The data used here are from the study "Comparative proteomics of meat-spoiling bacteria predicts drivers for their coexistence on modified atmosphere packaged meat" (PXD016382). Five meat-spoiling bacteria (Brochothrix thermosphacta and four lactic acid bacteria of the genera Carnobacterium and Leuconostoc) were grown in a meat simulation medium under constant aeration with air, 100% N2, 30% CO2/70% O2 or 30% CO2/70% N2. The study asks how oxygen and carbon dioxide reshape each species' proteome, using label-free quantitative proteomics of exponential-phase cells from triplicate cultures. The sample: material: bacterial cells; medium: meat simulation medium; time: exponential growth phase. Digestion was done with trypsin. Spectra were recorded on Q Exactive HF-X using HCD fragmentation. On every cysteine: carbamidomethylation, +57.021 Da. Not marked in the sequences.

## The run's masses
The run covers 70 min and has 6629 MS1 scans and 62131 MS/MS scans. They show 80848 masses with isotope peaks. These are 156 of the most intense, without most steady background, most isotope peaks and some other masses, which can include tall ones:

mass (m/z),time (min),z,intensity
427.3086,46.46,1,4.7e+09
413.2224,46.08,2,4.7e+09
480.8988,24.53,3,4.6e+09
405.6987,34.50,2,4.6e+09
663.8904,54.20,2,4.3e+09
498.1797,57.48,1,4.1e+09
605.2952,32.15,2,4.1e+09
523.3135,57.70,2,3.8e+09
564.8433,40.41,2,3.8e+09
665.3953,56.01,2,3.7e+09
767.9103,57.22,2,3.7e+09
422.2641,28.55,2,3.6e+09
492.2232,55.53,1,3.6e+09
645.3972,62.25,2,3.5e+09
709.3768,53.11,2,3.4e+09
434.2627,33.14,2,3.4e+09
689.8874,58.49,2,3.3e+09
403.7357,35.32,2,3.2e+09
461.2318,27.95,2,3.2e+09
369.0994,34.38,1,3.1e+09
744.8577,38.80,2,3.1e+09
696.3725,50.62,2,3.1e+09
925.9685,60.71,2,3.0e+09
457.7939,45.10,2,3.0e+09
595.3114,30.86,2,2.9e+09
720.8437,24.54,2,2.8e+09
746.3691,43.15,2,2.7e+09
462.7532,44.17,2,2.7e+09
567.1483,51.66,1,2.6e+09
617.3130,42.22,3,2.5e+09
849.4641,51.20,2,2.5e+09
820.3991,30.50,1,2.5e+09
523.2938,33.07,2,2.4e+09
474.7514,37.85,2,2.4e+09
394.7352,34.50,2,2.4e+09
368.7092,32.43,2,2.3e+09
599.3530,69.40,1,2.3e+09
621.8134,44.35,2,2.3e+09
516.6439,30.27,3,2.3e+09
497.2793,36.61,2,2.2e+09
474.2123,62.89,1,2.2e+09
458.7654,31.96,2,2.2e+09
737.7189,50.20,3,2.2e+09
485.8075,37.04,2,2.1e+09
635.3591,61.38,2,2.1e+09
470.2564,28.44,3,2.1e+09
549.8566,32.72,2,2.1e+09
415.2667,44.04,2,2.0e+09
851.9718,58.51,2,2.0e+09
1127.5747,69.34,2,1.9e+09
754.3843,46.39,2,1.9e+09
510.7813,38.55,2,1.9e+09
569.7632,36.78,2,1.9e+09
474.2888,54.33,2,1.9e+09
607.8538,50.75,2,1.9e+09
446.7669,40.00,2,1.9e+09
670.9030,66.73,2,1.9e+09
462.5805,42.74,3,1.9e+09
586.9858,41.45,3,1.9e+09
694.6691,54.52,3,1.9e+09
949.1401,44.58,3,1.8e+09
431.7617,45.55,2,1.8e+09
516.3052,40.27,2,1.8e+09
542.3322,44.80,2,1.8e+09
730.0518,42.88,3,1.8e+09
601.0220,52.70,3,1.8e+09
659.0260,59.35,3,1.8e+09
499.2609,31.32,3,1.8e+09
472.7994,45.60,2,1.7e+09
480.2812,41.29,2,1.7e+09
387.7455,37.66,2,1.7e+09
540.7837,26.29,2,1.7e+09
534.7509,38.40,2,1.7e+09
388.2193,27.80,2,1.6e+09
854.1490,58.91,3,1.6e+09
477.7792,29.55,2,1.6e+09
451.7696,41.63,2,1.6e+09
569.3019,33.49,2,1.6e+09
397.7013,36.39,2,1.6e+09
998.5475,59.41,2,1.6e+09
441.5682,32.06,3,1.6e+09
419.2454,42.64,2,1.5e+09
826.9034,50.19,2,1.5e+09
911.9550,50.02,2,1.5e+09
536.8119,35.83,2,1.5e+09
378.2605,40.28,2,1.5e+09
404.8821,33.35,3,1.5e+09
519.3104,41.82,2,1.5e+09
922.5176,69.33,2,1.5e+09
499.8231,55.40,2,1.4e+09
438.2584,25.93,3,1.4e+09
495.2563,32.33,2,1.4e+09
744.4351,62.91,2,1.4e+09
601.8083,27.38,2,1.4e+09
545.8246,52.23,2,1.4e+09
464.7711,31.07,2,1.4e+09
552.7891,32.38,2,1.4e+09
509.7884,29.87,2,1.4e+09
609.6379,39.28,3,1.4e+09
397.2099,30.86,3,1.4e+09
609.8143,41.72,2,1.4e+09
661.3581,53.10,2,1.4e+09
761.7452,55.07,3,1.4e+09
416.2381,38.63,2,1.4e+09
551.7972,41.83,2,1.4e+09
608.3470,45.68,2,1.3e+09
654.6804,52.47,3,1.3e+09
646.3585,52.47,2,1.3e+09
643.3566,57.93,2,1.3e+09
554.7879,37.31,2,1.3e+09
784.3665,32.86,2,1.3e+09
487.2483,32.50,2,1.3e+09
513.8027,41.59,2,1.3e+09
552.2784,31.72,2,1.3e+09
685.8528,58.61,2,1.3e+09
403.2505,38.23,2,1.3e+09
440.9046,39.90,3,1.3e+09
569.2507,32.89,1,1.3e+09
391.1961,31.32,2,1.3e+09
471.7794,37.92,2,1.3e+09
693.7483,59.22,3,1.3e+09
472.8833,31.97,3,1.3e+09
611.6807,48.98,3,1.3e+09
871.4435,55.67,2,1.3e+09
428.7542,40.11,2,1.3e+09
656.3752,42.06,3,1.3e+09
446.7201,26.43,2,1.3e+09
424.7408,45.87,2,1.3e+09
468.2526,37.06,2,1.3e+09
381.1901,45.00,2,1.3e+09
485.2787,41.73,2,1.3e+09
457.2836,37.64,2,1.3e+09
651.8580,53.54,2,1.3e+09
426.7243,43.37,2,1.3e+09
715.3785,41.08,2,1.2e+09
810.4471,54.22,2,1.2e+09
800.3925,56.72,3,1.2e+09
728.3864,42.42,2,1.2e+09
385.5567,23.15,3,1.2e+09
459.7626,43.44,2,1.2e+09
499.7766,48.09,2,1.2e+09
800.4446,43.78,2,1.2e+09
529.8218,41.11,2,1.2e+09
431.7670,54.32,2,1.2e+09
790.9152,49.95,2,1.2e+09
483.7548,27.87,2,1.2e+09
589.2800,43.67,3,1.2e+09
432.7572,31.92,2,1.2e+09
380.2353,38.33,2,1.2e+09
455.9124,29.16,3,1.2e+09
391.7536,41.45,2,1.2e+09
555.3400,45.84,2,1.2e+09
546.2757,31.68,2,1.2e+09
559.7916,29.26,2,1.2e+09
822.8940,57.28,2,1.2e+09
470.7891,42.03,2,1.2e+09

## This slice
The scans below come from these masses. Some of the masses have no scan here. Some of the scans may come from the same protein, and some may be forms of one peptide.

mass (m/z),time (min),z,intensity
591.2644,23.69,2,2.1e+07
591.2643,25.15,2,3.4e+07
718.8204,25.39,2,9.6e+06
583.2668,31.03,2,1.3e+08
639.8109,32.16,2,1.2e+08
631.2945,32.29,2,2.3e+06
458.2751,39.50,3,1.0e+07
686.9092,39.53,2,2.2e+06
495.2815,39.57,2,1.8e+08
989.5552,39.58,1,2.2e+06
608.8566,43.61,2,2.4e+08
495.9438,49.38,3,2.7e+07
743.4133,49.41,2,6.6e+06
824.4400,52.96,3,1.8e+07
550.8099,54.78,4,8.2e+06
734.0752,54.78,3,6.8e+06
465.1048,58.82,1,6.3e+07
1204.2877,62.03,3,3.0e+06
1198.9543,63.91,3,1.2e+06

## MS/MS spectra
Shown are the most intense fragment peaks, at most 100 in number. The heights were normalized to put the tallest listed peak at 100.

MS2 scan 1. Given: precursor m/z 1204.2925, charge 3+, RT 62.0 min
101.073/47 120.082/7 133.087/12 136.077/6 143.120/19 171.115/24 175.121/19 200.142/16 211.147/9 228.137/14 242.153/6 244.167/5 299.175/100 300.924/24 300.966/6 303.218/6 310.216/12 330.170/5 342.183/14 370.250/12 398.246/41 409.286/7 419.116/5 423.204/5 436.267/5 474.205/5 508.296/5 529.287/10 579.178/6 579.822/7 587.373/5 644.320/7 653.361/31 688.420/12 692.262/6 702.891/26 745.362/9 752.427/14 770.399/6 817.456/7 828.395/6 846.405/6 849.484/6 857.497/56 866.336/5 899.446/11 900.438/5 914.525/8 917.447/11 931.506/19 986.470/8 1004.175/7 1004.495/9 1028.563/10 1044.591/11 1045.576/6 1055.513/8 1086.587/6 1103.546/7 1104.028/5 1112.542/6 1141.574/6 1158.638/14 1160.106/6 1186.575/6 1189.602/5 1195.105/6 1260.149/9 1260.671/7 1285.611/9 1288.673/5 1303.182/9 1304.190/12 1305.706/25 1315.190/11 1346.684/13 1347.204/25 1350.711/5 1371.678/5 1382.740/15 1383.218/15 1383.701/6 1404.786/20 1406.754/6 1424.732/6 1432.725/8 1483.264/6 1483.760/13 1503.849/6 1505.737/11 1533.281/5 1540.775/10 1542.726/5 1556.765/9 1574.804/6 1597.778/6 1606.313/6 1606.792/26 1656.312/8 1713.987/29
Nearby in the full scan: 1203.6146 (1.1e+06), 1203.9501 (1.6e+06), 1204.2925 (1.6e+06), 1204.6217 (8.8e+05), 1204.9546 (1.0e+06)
Candidate peptides: {"GLQVMDTTASSLSM(ox)DNDIPLVVFNLNETGNIKR with an M+2 precursor": "85%", "GLQVMDTTASSLSM(ox)DN(deam)DIPLVVFNLNETGNIKR with an M+1 precursor": "10%"}
The 1 Da shift has two readings: isotope or deamidation.
Fragment ions for the first candidate: {"b3": 299.175, "y15²⁺": 857.497, "Imm-Q": 101.073, "b4": 398.246, "y11²⁺": 653.361, "y15": 1713.987, "y12²⁺": 702.891, "y11": 1305.706, "b2": 171.115, "y12": 1404.786, "a2": 143.120, "y8": 931.506, "y1": 175.121, "y3-NH3²⁺": 200.142, "y13²⁺": 752.427, "internal-NLN": 342.183, "internal-QV": 228.137, "y10": 1158.638, "y24²⁺": 1346.684, "y27²⁺ isotope": 1483.760, "internal-PLV": 310.216, "y6": 688.420, "a4": 370.250, "y9": 1044.591, "b9-H2O": 899.446, "b9": 917.447, "b5": 529.287, "y28²⁺": 1540.775, "y18²⁺": 1028.563, "internal-IP": 211.147, "b10": 1004.495, "b7": 745.362, "y23²⁺": 1303.182, "b10-H2O": 986.470, "y7": 817.456, "b6": 644.320, "y10²⁺": 579.822, "Imm-F": 120.082, "internal-PLVV": 409.286, "y13": 1503.849, "y29-NH3²⁺": 1597.778, "b8-H2O": 828.395, "y2": 303.218, "internal-LQ": 242.153, "b8": 846.405, "y27²⁺": 1483.264, "y29²⁺": 1606.313, "y5": 587.373, "internal-QVMD": 474.205, "y11-NH3": 1288.673}

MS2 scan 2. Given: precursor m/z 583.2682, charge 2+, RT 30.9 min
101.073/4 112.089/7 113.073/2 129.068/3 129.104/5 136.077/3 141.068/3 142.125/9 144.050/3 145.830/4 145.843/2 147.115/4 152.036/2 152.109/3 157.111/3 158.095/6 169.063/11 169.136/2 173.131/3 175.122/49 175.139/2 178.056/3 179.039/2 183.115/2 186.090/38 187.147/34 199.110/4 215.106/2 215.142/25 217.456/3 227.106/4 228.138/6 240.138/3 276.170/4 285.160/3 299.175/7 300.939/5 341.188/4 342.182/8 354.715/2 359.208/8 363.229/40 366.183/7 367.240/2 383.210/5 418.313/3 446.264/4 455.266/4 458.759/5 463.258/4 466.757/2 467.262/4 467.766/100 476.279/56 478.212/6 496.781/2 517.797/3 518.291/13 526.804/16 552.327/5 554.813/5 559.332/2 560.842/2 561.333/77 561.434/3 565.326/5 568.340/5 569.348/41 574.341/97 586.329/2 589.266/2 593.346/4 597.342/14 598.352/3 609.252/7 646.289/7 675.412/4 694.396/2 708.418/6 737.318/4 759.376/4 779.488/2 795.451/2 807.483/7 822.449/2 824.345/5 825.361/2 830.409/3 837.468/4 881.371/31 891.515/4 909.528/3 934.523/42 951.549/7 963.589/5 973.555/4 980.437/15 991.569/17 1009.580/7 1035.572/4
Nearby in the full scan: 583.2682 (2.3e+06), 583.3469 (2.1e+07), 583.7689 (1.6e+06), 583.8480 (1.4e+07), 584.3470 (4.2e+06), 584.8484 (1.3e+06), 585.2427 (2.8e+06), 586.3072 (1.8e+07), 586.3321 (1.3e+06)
Candidate peptides: {"GQVGSQMGMDR": "99%"}
Fragment ions: {"y1": 175.122, "b2": 186.090, "y8": 881.371, "y9": 980.437, "b2-NH3": 169.063, "b4": 342.182, "y5": 609.252, "Imm-R-NH3": 112.089, "y4": 478.212, "a2": 158.095, "y7": 824.345, "y6": 737.318, "Imm-Q": 101.073, "y1-H2O": 157.111, "b3": 285.160}

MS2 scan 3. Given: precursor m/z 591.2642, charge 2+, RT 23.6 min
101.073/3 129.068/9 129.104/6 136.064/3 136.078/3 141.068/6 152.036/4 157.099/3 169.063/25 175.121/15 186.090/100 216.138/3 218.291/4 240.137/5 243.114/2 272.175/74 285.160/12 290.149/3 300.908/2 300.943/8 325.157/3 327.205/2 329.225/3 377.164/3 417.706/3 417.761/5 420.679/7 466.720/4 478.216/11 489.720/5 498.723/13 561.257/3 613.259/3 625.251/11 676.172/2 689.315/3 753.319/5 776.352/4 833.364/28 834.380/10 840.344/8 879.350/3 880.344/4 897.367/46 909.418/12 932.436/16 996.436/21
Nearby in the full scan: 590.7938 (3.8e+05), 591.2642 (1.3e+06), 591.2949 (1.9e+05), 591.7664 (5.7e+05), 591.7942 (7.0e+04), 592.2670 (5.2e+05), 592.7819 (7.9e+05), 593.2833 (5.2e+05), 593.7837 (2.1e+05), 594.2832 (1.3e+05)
Compared with scan 2, the neutral mass is about 15.99 Da heavier. Shared peaks include scan 2's b2, b3, y1 and y4. Shifted by that mass: that scan's y5 to 625.251, y6 to 753.319, y7 to 840.344, y8 to 897.367, y9 to 996.436.
Candidate peptides: {"GQVGSQM(ox)GMDR": "98%"}
Fragment ions: {"b2": 186.090, "y8": 897.367, "y8-CH4SO": 833.364, "b2-NH3": 169.063, "y9": 996.436, "y9-CH4SO": 932.436, "y1": 175.121, "y9²⁺": 498.723, "b3": 285.160, "y5": 625.251, "y4": 478.216, "y7": 840.344, "y7²⁺": 420.679, "internal-VG-CO": 129.104, "y6": 753.319, "y9-H2O²⁺": 489.720, "y9-CH4SO²⁺": 466.720, "y8-NH3": 880.344, "Imm-Q": 101.073, "y6²⁺": 377.164, "internal-VG": 157.099, "y2": 290.149, "b4-NH3": 325.157, "y8-H2O": 879.350, "y6-CH4SO": 689.315}

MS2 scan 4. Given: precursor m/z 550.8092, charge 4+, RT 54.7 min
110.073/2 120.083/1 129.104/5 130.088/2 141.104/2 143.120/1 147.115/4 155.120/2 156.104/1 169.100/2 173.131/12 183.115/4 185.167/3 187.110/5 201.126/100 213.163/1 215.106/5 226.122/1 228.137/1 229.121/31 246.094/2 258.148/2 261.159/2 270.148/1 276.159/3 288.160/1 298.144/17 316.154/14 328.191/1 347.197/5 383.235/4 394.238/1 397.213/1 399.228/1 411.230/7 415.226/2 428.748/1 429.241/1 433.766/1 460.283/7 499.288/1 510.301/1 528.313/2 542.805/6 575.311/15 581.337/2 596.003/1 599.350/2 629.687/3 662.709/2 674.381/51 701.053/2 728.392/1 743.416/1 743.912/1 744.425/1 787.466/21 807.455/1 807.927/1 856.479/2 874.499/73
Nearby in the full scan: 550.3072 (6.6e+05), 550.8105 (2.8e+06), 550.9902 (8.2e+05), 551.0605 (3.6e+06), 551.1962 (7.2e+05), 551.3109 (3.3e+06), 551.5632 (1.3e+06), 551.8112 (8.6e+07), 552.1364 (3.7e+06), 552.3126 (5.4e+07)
Candidate peptides: {"VDVTATKFEELTHLEIINK": "90%"}
Fragment ions: {"a2": 187.110, "b2": 215.106, "y1-H2O": 129.104, "y1": 147.115, "y16³⁺": 629.687, "y18³⁺": 701.053, "y2": 261.159, "y17³⁺": 662.709, "Imm-H": 110.073, "b4": 415.226, "y1-NH3": 130.088, "y5-NH3": 599.350, "Imm-F": 120.083, "b4-H2O": 397.213, "y12²⁺ isotope": 743.912, "y12²⁺": 743.416, "y15³⁺": 596.003, "y7²⁺": 433.766, "y13²⁺": 807.455}

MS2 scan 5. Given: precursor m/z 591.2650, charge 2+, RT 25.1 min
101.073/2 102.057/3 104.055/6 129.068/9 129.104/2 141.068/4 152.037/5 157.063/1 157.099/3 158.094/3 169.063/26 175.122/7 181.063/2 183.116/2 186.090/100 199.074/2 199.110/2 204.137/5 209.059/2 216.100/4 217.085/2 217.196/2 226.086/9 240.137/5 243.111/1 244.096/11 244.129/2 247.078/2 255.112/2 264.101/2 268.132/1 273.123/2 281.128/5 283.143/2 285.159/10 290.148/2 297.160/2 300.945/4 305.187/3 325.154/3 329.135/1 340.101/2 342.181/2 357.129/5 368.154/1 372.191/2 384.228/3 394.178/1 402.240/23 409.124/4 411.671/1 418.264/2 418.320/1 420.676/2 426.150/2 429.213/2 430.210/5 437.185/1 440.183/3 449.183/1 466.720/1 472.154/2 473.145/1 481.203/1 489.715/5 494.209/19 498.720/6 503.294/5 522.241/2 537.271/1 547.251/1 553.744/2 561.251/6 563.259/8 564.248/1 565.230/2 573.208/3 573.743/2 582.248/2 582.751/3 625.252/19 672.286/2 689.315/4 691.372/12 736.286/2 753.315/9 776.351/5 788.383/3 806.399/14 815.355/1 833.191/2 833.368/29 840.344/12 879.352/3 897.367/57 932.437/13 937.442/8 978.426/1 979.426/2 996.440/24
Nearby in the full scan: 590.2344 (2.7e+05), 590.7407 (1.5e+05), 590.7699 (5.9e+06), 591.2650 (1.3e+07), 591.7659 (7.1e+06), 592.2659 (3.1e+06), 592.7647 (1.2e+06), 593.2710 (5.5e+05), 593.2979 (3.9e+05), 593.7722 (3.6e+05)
The same precursor as scan 3, but 2 min later. A modification may sit on another residue here, which would move the fragments between the two sites. Shared peaks include scan 3's y2, y5, y6, y7, y7²⁺, y8, y9 and y9²⁺.
Candidate peptides: {"GQVGSQMGM(ox)DR": "99%"}
Fragment ions: {"b2": 186.090, "y8": 897.367, "y8-CH4SO": 833.368, "b2-NH3": 169.063, "y9": 996.440, "y5": 625.252, "y4": 494.209, "y9-CH4SO": 932.437, "y7": 840.344, "b3": 285.159, "y6": 753.315, "y1": 175.122, "y9²⁺": 498.720, "Imm-M": 104.055, "y5-CH4SO": 561.251, "y4-CH4SO": 430.210, "y9-H2O²⁺": 489.715, "y6-CH4SO": 689.315, "internal-SQ": 216.100, "internal-VG": 157.099, "b4-NH3": 325.154, "y8-H2O": 879.352, "y8-H2O²⁺": 440.183, "a2": 158.094, "prec-NH3²⁺": 582.751, "y2": 290.148, "y2-NH3": 273.123, "y7²⁺": 420.676, "b4": 342.181, "internal-VG-CO": 129.104, "y6-NH3": 736.286, "Imm-Q": 101.073, "b5": 429.213, "y10-H2O²⁺": 553.744, "internal-QVGS": 372.191, "y9-H2O isotope": 979.426, "y7-H2O²⁺": 411.671, "y3": 437.185, "b3-NH3": 268.132, "y9-H2O": 978.426, "y6-H2O²⁺": 368.154, "y9-CH4SO²⁺": 466.720, "y8²⁺": 449.183}

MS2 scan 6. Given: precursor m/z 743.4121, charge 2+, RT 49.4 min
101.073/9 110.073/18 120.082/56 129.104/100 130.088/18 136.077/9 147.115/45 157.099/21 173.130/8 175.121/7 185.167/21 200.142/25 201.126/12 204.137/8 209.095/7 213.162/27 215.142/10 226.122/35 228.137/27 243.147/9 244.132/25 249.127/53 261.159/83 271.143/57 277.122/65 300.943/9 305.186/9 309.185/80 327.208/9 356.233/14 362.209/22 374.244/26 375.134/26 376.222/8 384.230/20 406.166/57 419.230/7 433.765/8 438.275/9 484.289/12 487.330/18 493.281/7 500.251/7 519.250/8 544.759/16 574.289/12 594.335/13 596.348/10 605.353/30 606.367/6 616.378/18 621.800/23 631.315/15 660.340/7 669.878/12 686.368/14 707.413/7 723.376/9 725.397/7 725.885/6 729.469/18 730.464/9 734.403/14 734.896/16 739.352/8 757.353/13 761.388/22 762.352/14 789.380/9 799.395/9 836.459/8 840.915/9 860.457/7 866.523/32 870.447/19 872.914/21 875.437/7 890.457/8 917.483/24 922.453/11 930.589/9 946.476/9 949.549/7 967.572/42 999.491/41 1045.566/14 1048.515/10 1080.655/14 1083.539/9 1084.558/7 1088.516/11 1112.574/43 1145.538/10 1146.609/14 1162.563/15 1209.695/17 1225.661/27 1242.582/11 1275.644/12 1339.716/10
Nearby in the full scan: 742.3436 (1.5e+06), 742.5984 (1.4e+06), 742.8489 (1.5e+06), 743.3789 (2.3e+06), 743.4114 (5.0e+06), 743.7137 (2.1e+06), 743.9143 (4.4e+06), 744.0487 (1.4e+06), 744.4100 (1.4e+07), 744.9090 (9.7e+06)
Relative to scan 4, this peptide measures about 714.40 Da lighter. The peaks in common include scan 4's y1, y2 and y7²⁺.
Candidate peptides: {"FEELTHLEIINK": "99%"}
Fragment ions: {"y1-H2O": 129.104, "y2": 261.159, "b2": 277.122, "b3": 406.166, "Imm-F": 120.082, "a2": 249.127, "y1": 147.115, "b9": 1112.574, "y8": 967.572, "b8": 999.491, "y7": 866.523, "y10²⁺": 605.353, "internal-IN": 228.137, "b10": 1225.661, "y3": 374.244, "y2-NH3": 244.132, "internal-IN-CO": 200.142, "b7": 870.447, "y5": 616.378, "y1-NH3": 130.088, "Imm-H": 110.073, "y4": 487.330, "y10": 1209.695, "prec-NH3²⁺": 734.896, "y6-H2O²⁺": 356.233, "y9": 1080.655, "prec-H2O²⁺": 734.403, "b6": 757.353, "y11²⁺": 669.878, "y8²⁺": 484.289, "y10-H2O²⁺": 596.348, "internal-LT": 215.142, "b11": 1339.716, "y2-H2O": 243.147, "b6-H2O": 739.352, "y7²⁺": 433.765, "b4": 519.250, "y8-H2O": 949.549, "internal-HLEI": 493.281, "b8²⁺": 500.251}
Apparently also in the isolation window: IVINMGVGDAVSNAK (2+), giving b2 213.162, y4 419.230, y8 761.388, y9 860.457, y10 917.483, y11 1048.515, y12 1162.563, y13 1275.644

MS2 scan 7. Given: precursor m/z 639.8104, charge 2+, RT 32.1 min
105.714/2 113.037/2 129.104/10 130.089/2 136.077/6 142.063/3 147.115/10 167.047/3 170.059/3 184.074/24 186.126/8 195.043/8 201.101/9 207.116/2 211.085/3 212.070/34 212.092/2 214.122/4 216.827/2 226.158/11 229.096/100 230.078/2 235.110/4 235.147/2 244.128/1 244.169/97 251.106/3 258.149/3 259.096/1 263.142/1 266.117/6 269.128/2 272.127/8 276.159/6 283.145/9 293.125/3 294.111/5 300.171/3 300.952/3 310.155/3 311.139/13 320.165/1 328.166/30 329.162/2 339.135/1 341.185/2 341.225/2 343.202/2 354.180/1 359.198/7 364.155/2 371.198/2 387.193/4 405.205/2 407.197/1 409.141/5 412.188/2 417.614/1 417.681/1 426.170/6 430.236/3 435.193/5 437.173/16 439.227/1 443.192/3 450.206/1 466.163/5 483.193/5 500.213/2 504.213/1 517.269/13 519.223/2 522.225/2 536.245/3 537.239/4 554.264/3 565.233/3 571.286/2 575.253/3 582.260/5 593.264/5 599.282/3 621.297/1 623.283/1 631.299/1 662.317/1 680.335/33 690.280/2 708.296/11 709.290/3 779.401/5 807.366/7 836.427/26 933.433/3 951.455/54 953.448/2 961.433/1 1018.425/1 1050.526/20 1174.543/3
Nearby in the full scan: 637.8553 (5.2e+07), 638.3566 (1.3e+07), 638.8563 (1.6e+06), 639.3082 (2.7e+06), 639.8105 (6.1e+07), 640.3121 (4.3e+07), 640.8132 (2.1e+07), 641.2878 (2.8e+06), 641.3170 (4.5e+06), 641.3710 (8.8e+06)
Candidate peptides: {"NNVDGVYSADPK": "99%"}
Fragment ions: {"b2": 229.096, "y2": 244.169, "y9": 951.455, "b2-NH3": 212.070, "y6": 680.335, "b3": 328.166, "y8": 836.427, "y10": 1050.526, "internal-YSAD": 437.173, "b3-NH3": 311.139, "y5": 517.269, "y2-H2O": 226.158, "y1": 147.115, "y1-H2O": 129.104, "a2": 201.101, "internal-VDG": 272.127, "internal-NV-CO": 186.126, "y3": 359.198, "Imm-Y": 136.077, "b4-NH3": 426.170, "b5-NH3": 483.193, "y7": 779.401, "internal-DGVY": 435.193, "b6-NH3": 582.260, "internal-NV": 214.122, "y4": 430.236, "b2-H2O": 211.085, "a3": 300.171, "b3-H2O": 310.155, "b6": 599.282, "internal-YS": 251.106, "b4": 443.192, "internal-VY-CO": 235.147, "b5": 500.213, "y3-H2O": 341.185, "y1-NH3": 130.089, "internal-VDGV": 371.198, "prec-NH3²⁺": 631.299, "internal-GVY": 320.165, "internal-VY": 263.142, "b10-NH3": 1018.425, "internal-GVYS": 407.197}

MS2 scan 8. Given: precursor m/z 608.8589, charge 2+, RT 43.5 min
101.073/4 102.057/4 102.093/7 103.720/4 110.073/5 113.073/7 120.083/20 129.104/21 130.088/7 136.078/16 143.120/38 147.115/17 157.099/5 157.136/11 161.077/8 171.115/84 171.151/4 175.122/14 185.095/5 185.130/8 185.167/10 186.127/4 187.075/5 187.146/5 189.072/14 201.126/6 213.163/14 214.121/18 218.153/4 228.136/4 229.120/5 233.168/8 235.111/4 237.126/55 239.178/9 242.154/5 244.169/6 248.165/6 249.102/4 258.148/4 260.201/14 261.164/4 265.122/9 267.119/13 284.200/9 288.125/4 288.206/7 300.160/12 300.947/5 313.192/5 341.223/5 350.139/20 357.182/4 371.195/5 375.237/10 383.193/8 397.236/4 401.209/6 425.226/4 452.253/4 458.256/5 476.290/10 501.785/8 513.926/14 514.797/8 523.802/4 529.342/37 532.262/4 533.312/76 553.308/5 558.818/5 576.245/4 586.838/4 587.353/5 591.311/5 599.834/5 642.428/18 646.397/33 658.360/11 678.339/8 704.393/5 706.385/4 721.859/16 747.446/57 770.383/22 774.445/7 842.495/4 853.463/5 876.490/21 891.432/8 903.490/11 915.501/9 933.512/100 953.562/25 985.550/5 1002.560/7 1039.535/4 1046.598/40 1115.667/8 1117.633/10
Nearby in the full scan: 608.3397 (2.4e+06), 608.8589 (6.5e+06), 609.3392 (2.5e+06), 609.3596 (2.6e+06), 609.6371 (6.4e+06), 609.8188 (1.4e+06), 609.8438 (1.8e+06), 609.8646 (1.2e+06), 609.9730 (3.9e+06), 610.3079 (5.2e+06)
Candidate peptides: {"VALGETIGTTVR": "99%"}
Fragment ions: {"y9": 933.512, "b2": 171.115, "y5": 533.312, "y7": 747.446, "y10": 1046.598, "a2": 143.120, "y6": 646.397, "y8": 876.490, "y1": 175.122, "internal-LGE": 300.160, "internal-AL-CO": 157.136, "y4": 476.290, "y11": 1117.633, "y3": 375.237, "b3": 284.200, "y9-H2O": 915.501, "y10-H2O²⁺": 514.797, "internal-AL": 185.130, "internal-TV": 201.126, "internal-LGET": 401.209, "internal-ALGE": 371.195, "b4": 341.223, "internal-ALG": 242.154, "b6-H2O": 553.308, "internal-GE": 187.075, "y9-H2O²⁺": 458.256, "Imm-E": 102.057, "internal-GET": 288.125, "y10²⁺": 523.802, "b5-H2O": 452.253}

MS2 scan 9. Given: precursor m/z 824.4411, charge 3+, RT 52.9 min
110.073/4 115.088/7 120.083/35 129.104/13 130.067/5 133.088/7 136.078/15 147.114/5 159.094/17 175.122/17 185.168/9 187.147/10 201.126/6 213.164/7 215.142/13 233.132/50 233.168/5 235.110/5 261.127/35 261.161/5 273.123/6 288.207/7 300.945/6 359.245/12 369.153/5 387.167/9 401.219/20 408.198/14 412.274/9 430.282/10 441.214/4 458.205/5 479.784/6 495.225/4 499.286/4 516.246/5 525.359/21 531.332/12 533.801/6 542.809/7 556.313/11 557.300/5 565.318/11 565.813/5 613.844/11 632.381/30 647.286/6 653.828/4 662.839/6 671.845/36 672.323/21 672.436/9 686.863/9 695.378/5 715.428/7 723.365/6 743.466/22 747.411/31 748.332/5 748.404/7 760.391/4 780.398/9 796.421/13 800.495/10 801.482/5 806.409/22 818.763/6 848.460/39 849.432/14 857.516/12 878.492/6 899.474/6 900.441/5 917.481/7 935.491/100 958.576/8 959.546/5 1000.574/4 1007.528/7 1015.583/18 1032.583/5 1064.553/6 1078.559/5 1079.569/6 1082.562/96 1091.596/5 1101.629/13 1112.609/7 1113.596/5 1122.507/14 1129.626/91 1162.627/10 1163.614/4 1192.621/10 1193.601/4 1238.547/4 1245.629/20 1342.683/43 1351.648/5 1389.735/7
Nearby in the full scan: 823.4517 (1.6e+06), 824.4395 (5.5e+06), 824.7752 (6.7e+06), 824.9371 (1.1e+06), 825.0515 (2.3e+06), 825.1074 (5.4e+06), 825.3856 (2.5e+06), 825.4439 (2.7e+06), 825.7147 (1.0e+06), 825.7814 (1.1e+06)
Candidate peptides: {"GRVVIFAGGTGNPYFSTDTTAALR": "99%"}
Fragment ions: {"y9": 935.491, "y10": 1082.562, "b12": 1129.626, "internal-PY-CO": 233.132, "y12": 1342.683, "y8": 848.460, "y12²⁺": 671.845, "internal-PY": 261.127, "Imm-F": 120.083, "y7": 747.411, "y6": 632.381, "b7": 743.466, "b5": 525.359, "y11": 1245.629, "b11": 1015.583, "y1": 175.122, "Imm-Y": 136.078, "internal-PYF": 408.198, "a12": 1101.629, "y5": 531.332, "b9": 857.516, "y3": 359.245, "b12²⁺": 565.318, "b12-H2O²⁺": 556.313, "b13²⁺": 613.844, "y4": 430.282, "b8": 800.495, "b14-NH3²⁺": 686.863, "b4": 412.274, "internal-VI-CO": 185.168, "y9-H2O": 917.481, "y2": 288.207, "b14": 1389.735, "internal-VI": 213.164, "b12-NH3": 1112.609, "b10²⁺": 479.784, "y10-H2O": 1064.553, "y12-H2O²⁺": 662.839, "internal-TGN": 273.123, "prec-NH3³⁺": 818.763, "b14²⁺": 695.378, "internal-FS": 235.110, "internal-IF": 261.161, "internal-IF-CO": 233.168, "y18²⁺": 900.441, "b11-H2O²⁺": 499.286}

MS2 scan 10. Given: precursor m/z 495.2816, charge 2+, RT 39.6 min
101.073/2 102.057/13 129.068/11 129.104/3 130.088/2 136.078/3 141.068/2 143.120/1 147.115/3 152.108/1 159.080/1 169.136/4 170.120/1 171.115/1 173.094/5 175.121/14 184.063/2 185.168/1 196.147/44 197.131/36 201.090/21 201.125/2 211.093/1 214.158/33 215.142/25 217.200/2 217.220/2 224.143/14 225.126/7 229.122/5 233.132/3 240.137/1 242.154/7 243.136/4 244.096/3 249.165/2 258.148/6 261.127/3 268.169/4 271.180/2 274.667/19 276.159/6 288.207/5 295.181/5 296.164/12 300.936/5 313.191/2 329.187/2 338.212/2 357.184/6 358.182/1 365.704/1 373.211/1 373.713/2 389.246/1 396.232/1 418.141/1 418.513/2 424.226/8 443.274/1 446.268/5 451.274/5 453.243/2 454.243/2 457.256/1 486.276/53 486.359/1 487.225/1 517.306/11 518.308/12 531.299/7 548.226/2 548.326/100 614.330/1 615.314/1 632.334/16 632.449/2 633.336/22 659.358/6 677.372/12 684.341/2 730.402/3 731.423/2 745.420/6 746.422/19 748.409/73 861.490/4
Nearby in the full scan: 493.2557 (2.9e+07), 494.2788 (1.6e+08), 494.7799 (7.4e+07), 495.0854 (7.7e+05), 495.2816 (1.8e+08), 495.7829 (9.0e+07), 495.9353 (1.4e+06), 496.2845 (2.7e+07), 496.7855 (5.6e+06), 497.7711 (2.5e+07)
Candidate peptides: {"QIAEPYIR": "99%"}
Fragment ions: {"y4": 548.326, "y6": 748.409, "prec-H2O²⁺": 486.276, "a2": 214.158, "internal-AE": 201.090, "y4²⁺": 274.667, "y1": 175.121, "b2-H2O": 224.143, "Imm-E": 102.057, "b3-NH3": 296.164, "y5": 677.372, "b4-H2O": 424.226, "b2": 242.154, "b2-NH3": 225.126, "y4-NH3": 531.299, "y5-H2O": 659.358, "b3-H2O": 295.181, "internal-AE-CO": 173.094, "y3": 451.274, "y2": 288.207, "y7": 861.490, "y6-H2O": 730.402, "Imm-Y": 136.078, "internal-PY": 261.127, "internal-PY-CO": 233.132, "a1": 101.073, "b6-H2O": 684.341, "y2-NH3": 271.180, "b3": 313.191, "y6-H2O²⁺": 365.704}

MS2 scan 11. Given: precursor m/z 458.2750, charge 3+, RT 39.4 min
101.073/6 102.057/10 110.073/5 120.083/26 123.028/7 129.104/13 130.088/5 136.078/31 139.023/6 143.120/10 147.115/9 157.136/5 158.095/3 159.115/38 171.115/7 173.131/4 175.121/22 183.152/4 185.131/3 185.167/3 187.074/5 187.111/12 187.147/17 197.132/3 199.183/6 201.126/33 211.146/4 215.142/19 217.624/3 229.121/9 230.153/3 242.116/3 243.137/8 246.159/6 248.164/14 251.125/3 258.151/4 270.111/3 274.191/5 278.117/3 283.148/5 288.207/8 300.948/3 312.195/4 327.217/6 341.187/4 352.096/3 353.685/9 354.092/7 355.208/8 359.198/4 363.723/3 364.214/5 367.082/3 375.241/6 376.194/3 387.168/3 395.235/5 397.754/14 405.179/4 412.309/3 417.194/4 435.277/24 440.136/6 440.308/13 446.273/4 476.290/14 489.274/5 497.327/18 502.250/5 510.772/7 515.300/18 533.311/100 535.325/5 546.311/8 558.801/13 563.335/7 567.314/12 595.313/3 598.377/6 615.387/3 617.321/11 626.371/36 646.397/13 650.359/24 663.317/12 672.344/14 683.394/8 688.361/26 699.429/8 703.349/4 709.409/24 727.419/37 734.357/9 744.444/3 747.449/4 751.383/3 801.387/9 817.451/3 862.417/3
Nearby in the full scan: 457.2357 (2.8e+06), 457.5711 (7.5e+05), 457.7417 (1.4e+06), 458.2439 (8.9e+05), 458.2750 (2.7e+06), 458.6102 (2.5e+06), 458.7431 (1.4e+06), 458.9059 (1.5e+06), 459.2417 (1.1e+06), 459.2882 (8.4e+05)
Against scan 8, the neutral mass is about 156.10 Da heavier. Shared peaks include that scan's y1, y3, y4, y5, y6 and y7. Shifted by that mass: that scan's b2 to 327.217 (b3 here), b3 to 440.308 (b4 here), b4 to 497.327 (b5 here).
Candidate peptides: {"RVALGETIGTTVR": "99%"}
Fragment ions: {"y5": 533.311, "b7": 727.419, "b6": 626.371, "b2-NH3²⁺": 120.083, "b7-H2O": 709.409, "y1": 175.121, "y5-H2O": 515.300, "b5": 497.327, "y4": 476.290, "y6": 646.397, "b4": 440.308, "Imm-E": 102.057, "a7": 699.429, "b7-H2O²⁺": 355.208, "y3": 375.241, "b3": 327.217, "a6": 598.377, "y2": 274.191, "b7²⁺": 364.214, "y5-H2O²⁺": 258.151, "internal-GTTV": 359.198, "y7": 747.449, "y1-NH3": 158.095, "a4": 412.309}

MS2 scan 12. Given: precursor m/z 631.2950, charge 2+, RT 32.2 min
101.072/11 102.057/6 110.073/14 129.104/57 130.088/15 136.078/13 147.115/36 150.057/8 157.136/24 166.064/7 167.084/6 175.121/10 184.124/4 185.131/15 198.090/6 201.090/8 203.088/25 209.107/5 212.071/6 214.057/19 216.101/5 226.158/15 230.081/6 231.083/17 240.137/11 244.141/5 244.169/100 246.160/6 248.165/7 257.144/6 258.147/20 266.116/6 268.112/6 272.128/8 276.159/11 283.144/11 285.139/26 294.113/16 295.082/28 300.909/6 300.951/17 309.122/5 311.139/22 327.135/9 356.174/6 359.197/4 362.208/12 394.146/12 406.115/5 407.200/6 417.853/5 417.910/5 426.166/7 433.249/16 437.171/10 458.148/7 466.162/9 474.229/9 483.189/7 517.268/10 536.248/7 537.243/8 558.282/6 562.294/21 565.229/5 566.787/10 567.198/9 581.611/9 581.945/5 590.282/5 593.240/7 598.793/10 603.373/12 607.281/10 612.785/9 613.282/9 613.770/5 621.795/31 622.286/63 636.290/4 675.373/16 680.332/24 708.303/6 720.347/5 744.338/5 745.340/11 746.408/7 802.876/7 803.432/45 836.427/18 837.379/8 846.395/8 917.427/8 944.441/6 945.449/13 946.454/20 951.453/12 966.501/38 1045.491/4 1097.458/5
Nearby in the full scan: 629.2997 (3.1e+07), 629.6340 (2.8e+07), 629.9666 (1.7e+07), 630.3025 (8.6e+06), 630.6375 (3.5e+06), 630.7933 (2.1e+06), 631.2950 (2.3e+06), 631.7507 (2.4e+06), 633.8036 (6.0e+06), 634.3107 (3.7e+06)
Candidate peptides: {"N(-nh3)NVDGVYSADPK": "35%", "NN(-nh3)VDGVYSADPK": "35%", "none of these": "30%"}
Same sequence; the site is what is uncertain.
Fragment ions for the first candidate: {"y2": 244.169, "prec-H2O²⁺": 622.286, "y1-H2O": 129.104, "y1": 147.115, "y6": 680.332, "b3": 311.139, "y8": 836.427, "b3-NH3": 294.113, "y2-H2O": 226.158, "y1-NH3": 130.088, "Imm-Y": 136.078, "y9": 951.453, "a3": 283.144, "internal-YSAD": 437.171, "y5": 517.268, "b5-NH3": 466.162, "internal-VDG": 272.128, "b5": 483.189, "b4": 426.166, "b2": 212.071, "internal-GVYS": 407.200, "b11-H2O": 1097.458, "b6-NH3": 565.229, "y3": 359.197}

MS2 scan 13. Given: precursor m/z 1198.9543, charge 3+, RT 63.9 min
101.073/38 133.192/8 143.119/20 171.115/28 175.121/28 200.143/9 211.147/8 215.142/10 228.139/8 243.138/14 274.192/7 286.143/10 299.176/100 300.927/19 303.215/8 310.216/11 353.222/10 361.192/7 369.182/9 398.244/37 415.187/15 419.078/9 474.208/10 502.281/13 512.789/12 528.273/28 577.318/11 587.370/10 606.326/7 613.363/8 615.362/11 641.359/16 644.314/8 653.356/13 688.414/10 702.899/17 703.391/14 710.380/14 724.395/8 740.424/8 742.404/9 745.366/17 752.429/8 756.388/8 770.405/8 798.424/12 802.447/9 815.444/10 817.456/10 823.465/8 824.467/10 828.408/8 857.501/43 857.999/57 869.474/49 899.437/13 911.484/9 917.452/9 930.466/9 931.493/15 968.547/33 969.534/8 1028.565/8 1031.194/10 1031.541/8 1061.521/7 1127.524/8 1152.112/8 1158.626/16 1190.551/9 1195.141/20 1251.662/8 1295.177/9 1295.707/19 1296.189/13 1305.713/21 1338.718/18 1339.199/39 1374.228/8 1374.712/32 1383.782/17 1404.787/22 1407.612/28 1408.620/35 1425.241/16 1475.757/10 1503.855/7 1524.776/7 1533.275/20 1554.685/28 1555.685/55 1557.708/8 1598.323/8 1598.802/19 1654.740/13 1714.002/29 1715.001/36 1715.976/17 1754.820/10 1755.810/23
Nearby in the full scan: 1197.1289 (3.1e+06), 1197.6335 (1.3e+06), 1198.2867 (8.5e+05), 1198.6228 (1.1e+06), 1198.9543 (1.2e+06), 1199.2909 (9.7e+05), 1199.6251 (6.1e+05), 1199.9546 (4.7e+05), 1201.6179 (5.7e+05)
Candidate peptides: {"GLQVMDTTASSLSMDN(deam)DIPLVVFNLNETGNIKR with an M+1 precursor": "85%", "none of these": "15%"}
Fragment ions: {"b3": 299.176, "y15²⁺ isotope": 857.999, "y15²⁺": 857.501, "y24²⁺": 1339.199, "Imm-Q": 101.073, "b4": 398.244, "y15 isotope": 1715.001, "y25²⁺": 1374.712, "y15": 1714.002, "y1": 175.121, "b2": 171.115, "y12": 1404.787, "y11": 1305.713, "y28²⁺": 1533.275, "a2": 143.119, "y29²⁺": 1598.802, "y12²⁺": 702.899, "b7": 745.366, "y26²⁺": 1425.241, "y10": 1158.626, "y8": 931.493, "y11²⁺": 653.356, "b9-H2O": 899.437, "internal-PLV": 310.216, "y6": 688.414, "y5": 587.370, "y27²⁺": 1475.757, "y7": 817.456, "internal-QVMD": 474.208, "y3-NH3²⁺": 200.143, "b9": 917.452, "y20²⁺": 1152.112, "y13²⁺": 752.429, "b8-H2O": 828.408, "b6": 644.314, "y2": 303.215, "y28-NH3²⁺": 1524.776, "y13": 1503.855, "internal-VFN": 361.192}

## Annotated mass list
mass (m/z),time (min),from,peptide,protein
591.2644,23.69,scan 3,GQVGSQM(ox)GMDR,pyrH
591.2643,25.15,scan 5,GQVGSQMGM(ox)DR,pyrH
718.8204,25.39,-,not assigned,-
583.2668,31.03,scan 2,GQVGSQMGMDR,pyrH
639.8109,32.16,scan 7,NNVDGVYSADPK,pyrH
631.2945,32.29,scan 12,N(-nh3)NVDGVYSADPK (only a guess),"pyrH, if the peptide is right"
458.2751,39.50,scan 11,RVALGETIGTTVR,pyrH
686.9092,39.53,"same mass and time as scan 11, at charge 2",RVALGETIGTTVR,pyrH
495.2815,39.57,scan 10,QIAEPYIR,pyrH
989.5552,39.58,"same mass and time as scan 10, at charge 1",QIAEPYIR,pyrH
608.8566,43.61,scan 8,VALGETIGTTVR,pyrH
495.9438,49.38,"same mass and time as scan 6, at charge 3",FEELTHLEIINK,pyrH
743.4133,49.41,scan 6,FEELTHLEIINK,pyrH
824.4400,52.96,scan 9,GRVVIFAGGTGNPYFSTDTTAALR,pyrH
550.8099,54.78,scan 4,VDVTATKFEELTHLEIINK,pyrH
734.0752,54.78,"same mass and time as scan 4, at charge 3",VDVTATKFEELTHLEIINK,pyrH
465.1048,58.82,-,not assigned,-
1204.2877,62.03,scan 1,GLQVMDTTASSLSM(ox)DNDIPLVVFNLNETGNIKR with an M+2 precursor,pyrH
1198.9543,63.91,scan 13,GLQVMDTTASSLSMDN(deam)DIPLVVFNLNETGNIKR with an M+1 precursor,pyrH

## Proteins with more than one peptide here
- Scans 1, 2, 3, 4, 5, 6, 7, 8, 9, 10, 11 and 13: 9 peptides of Uridylate kinase (pyrH, A0AAW9JWX0). These scans cover residues 60-70, 109-116, 126-149 and 163-238 of its 240 residues. Scan 12 may belong here too.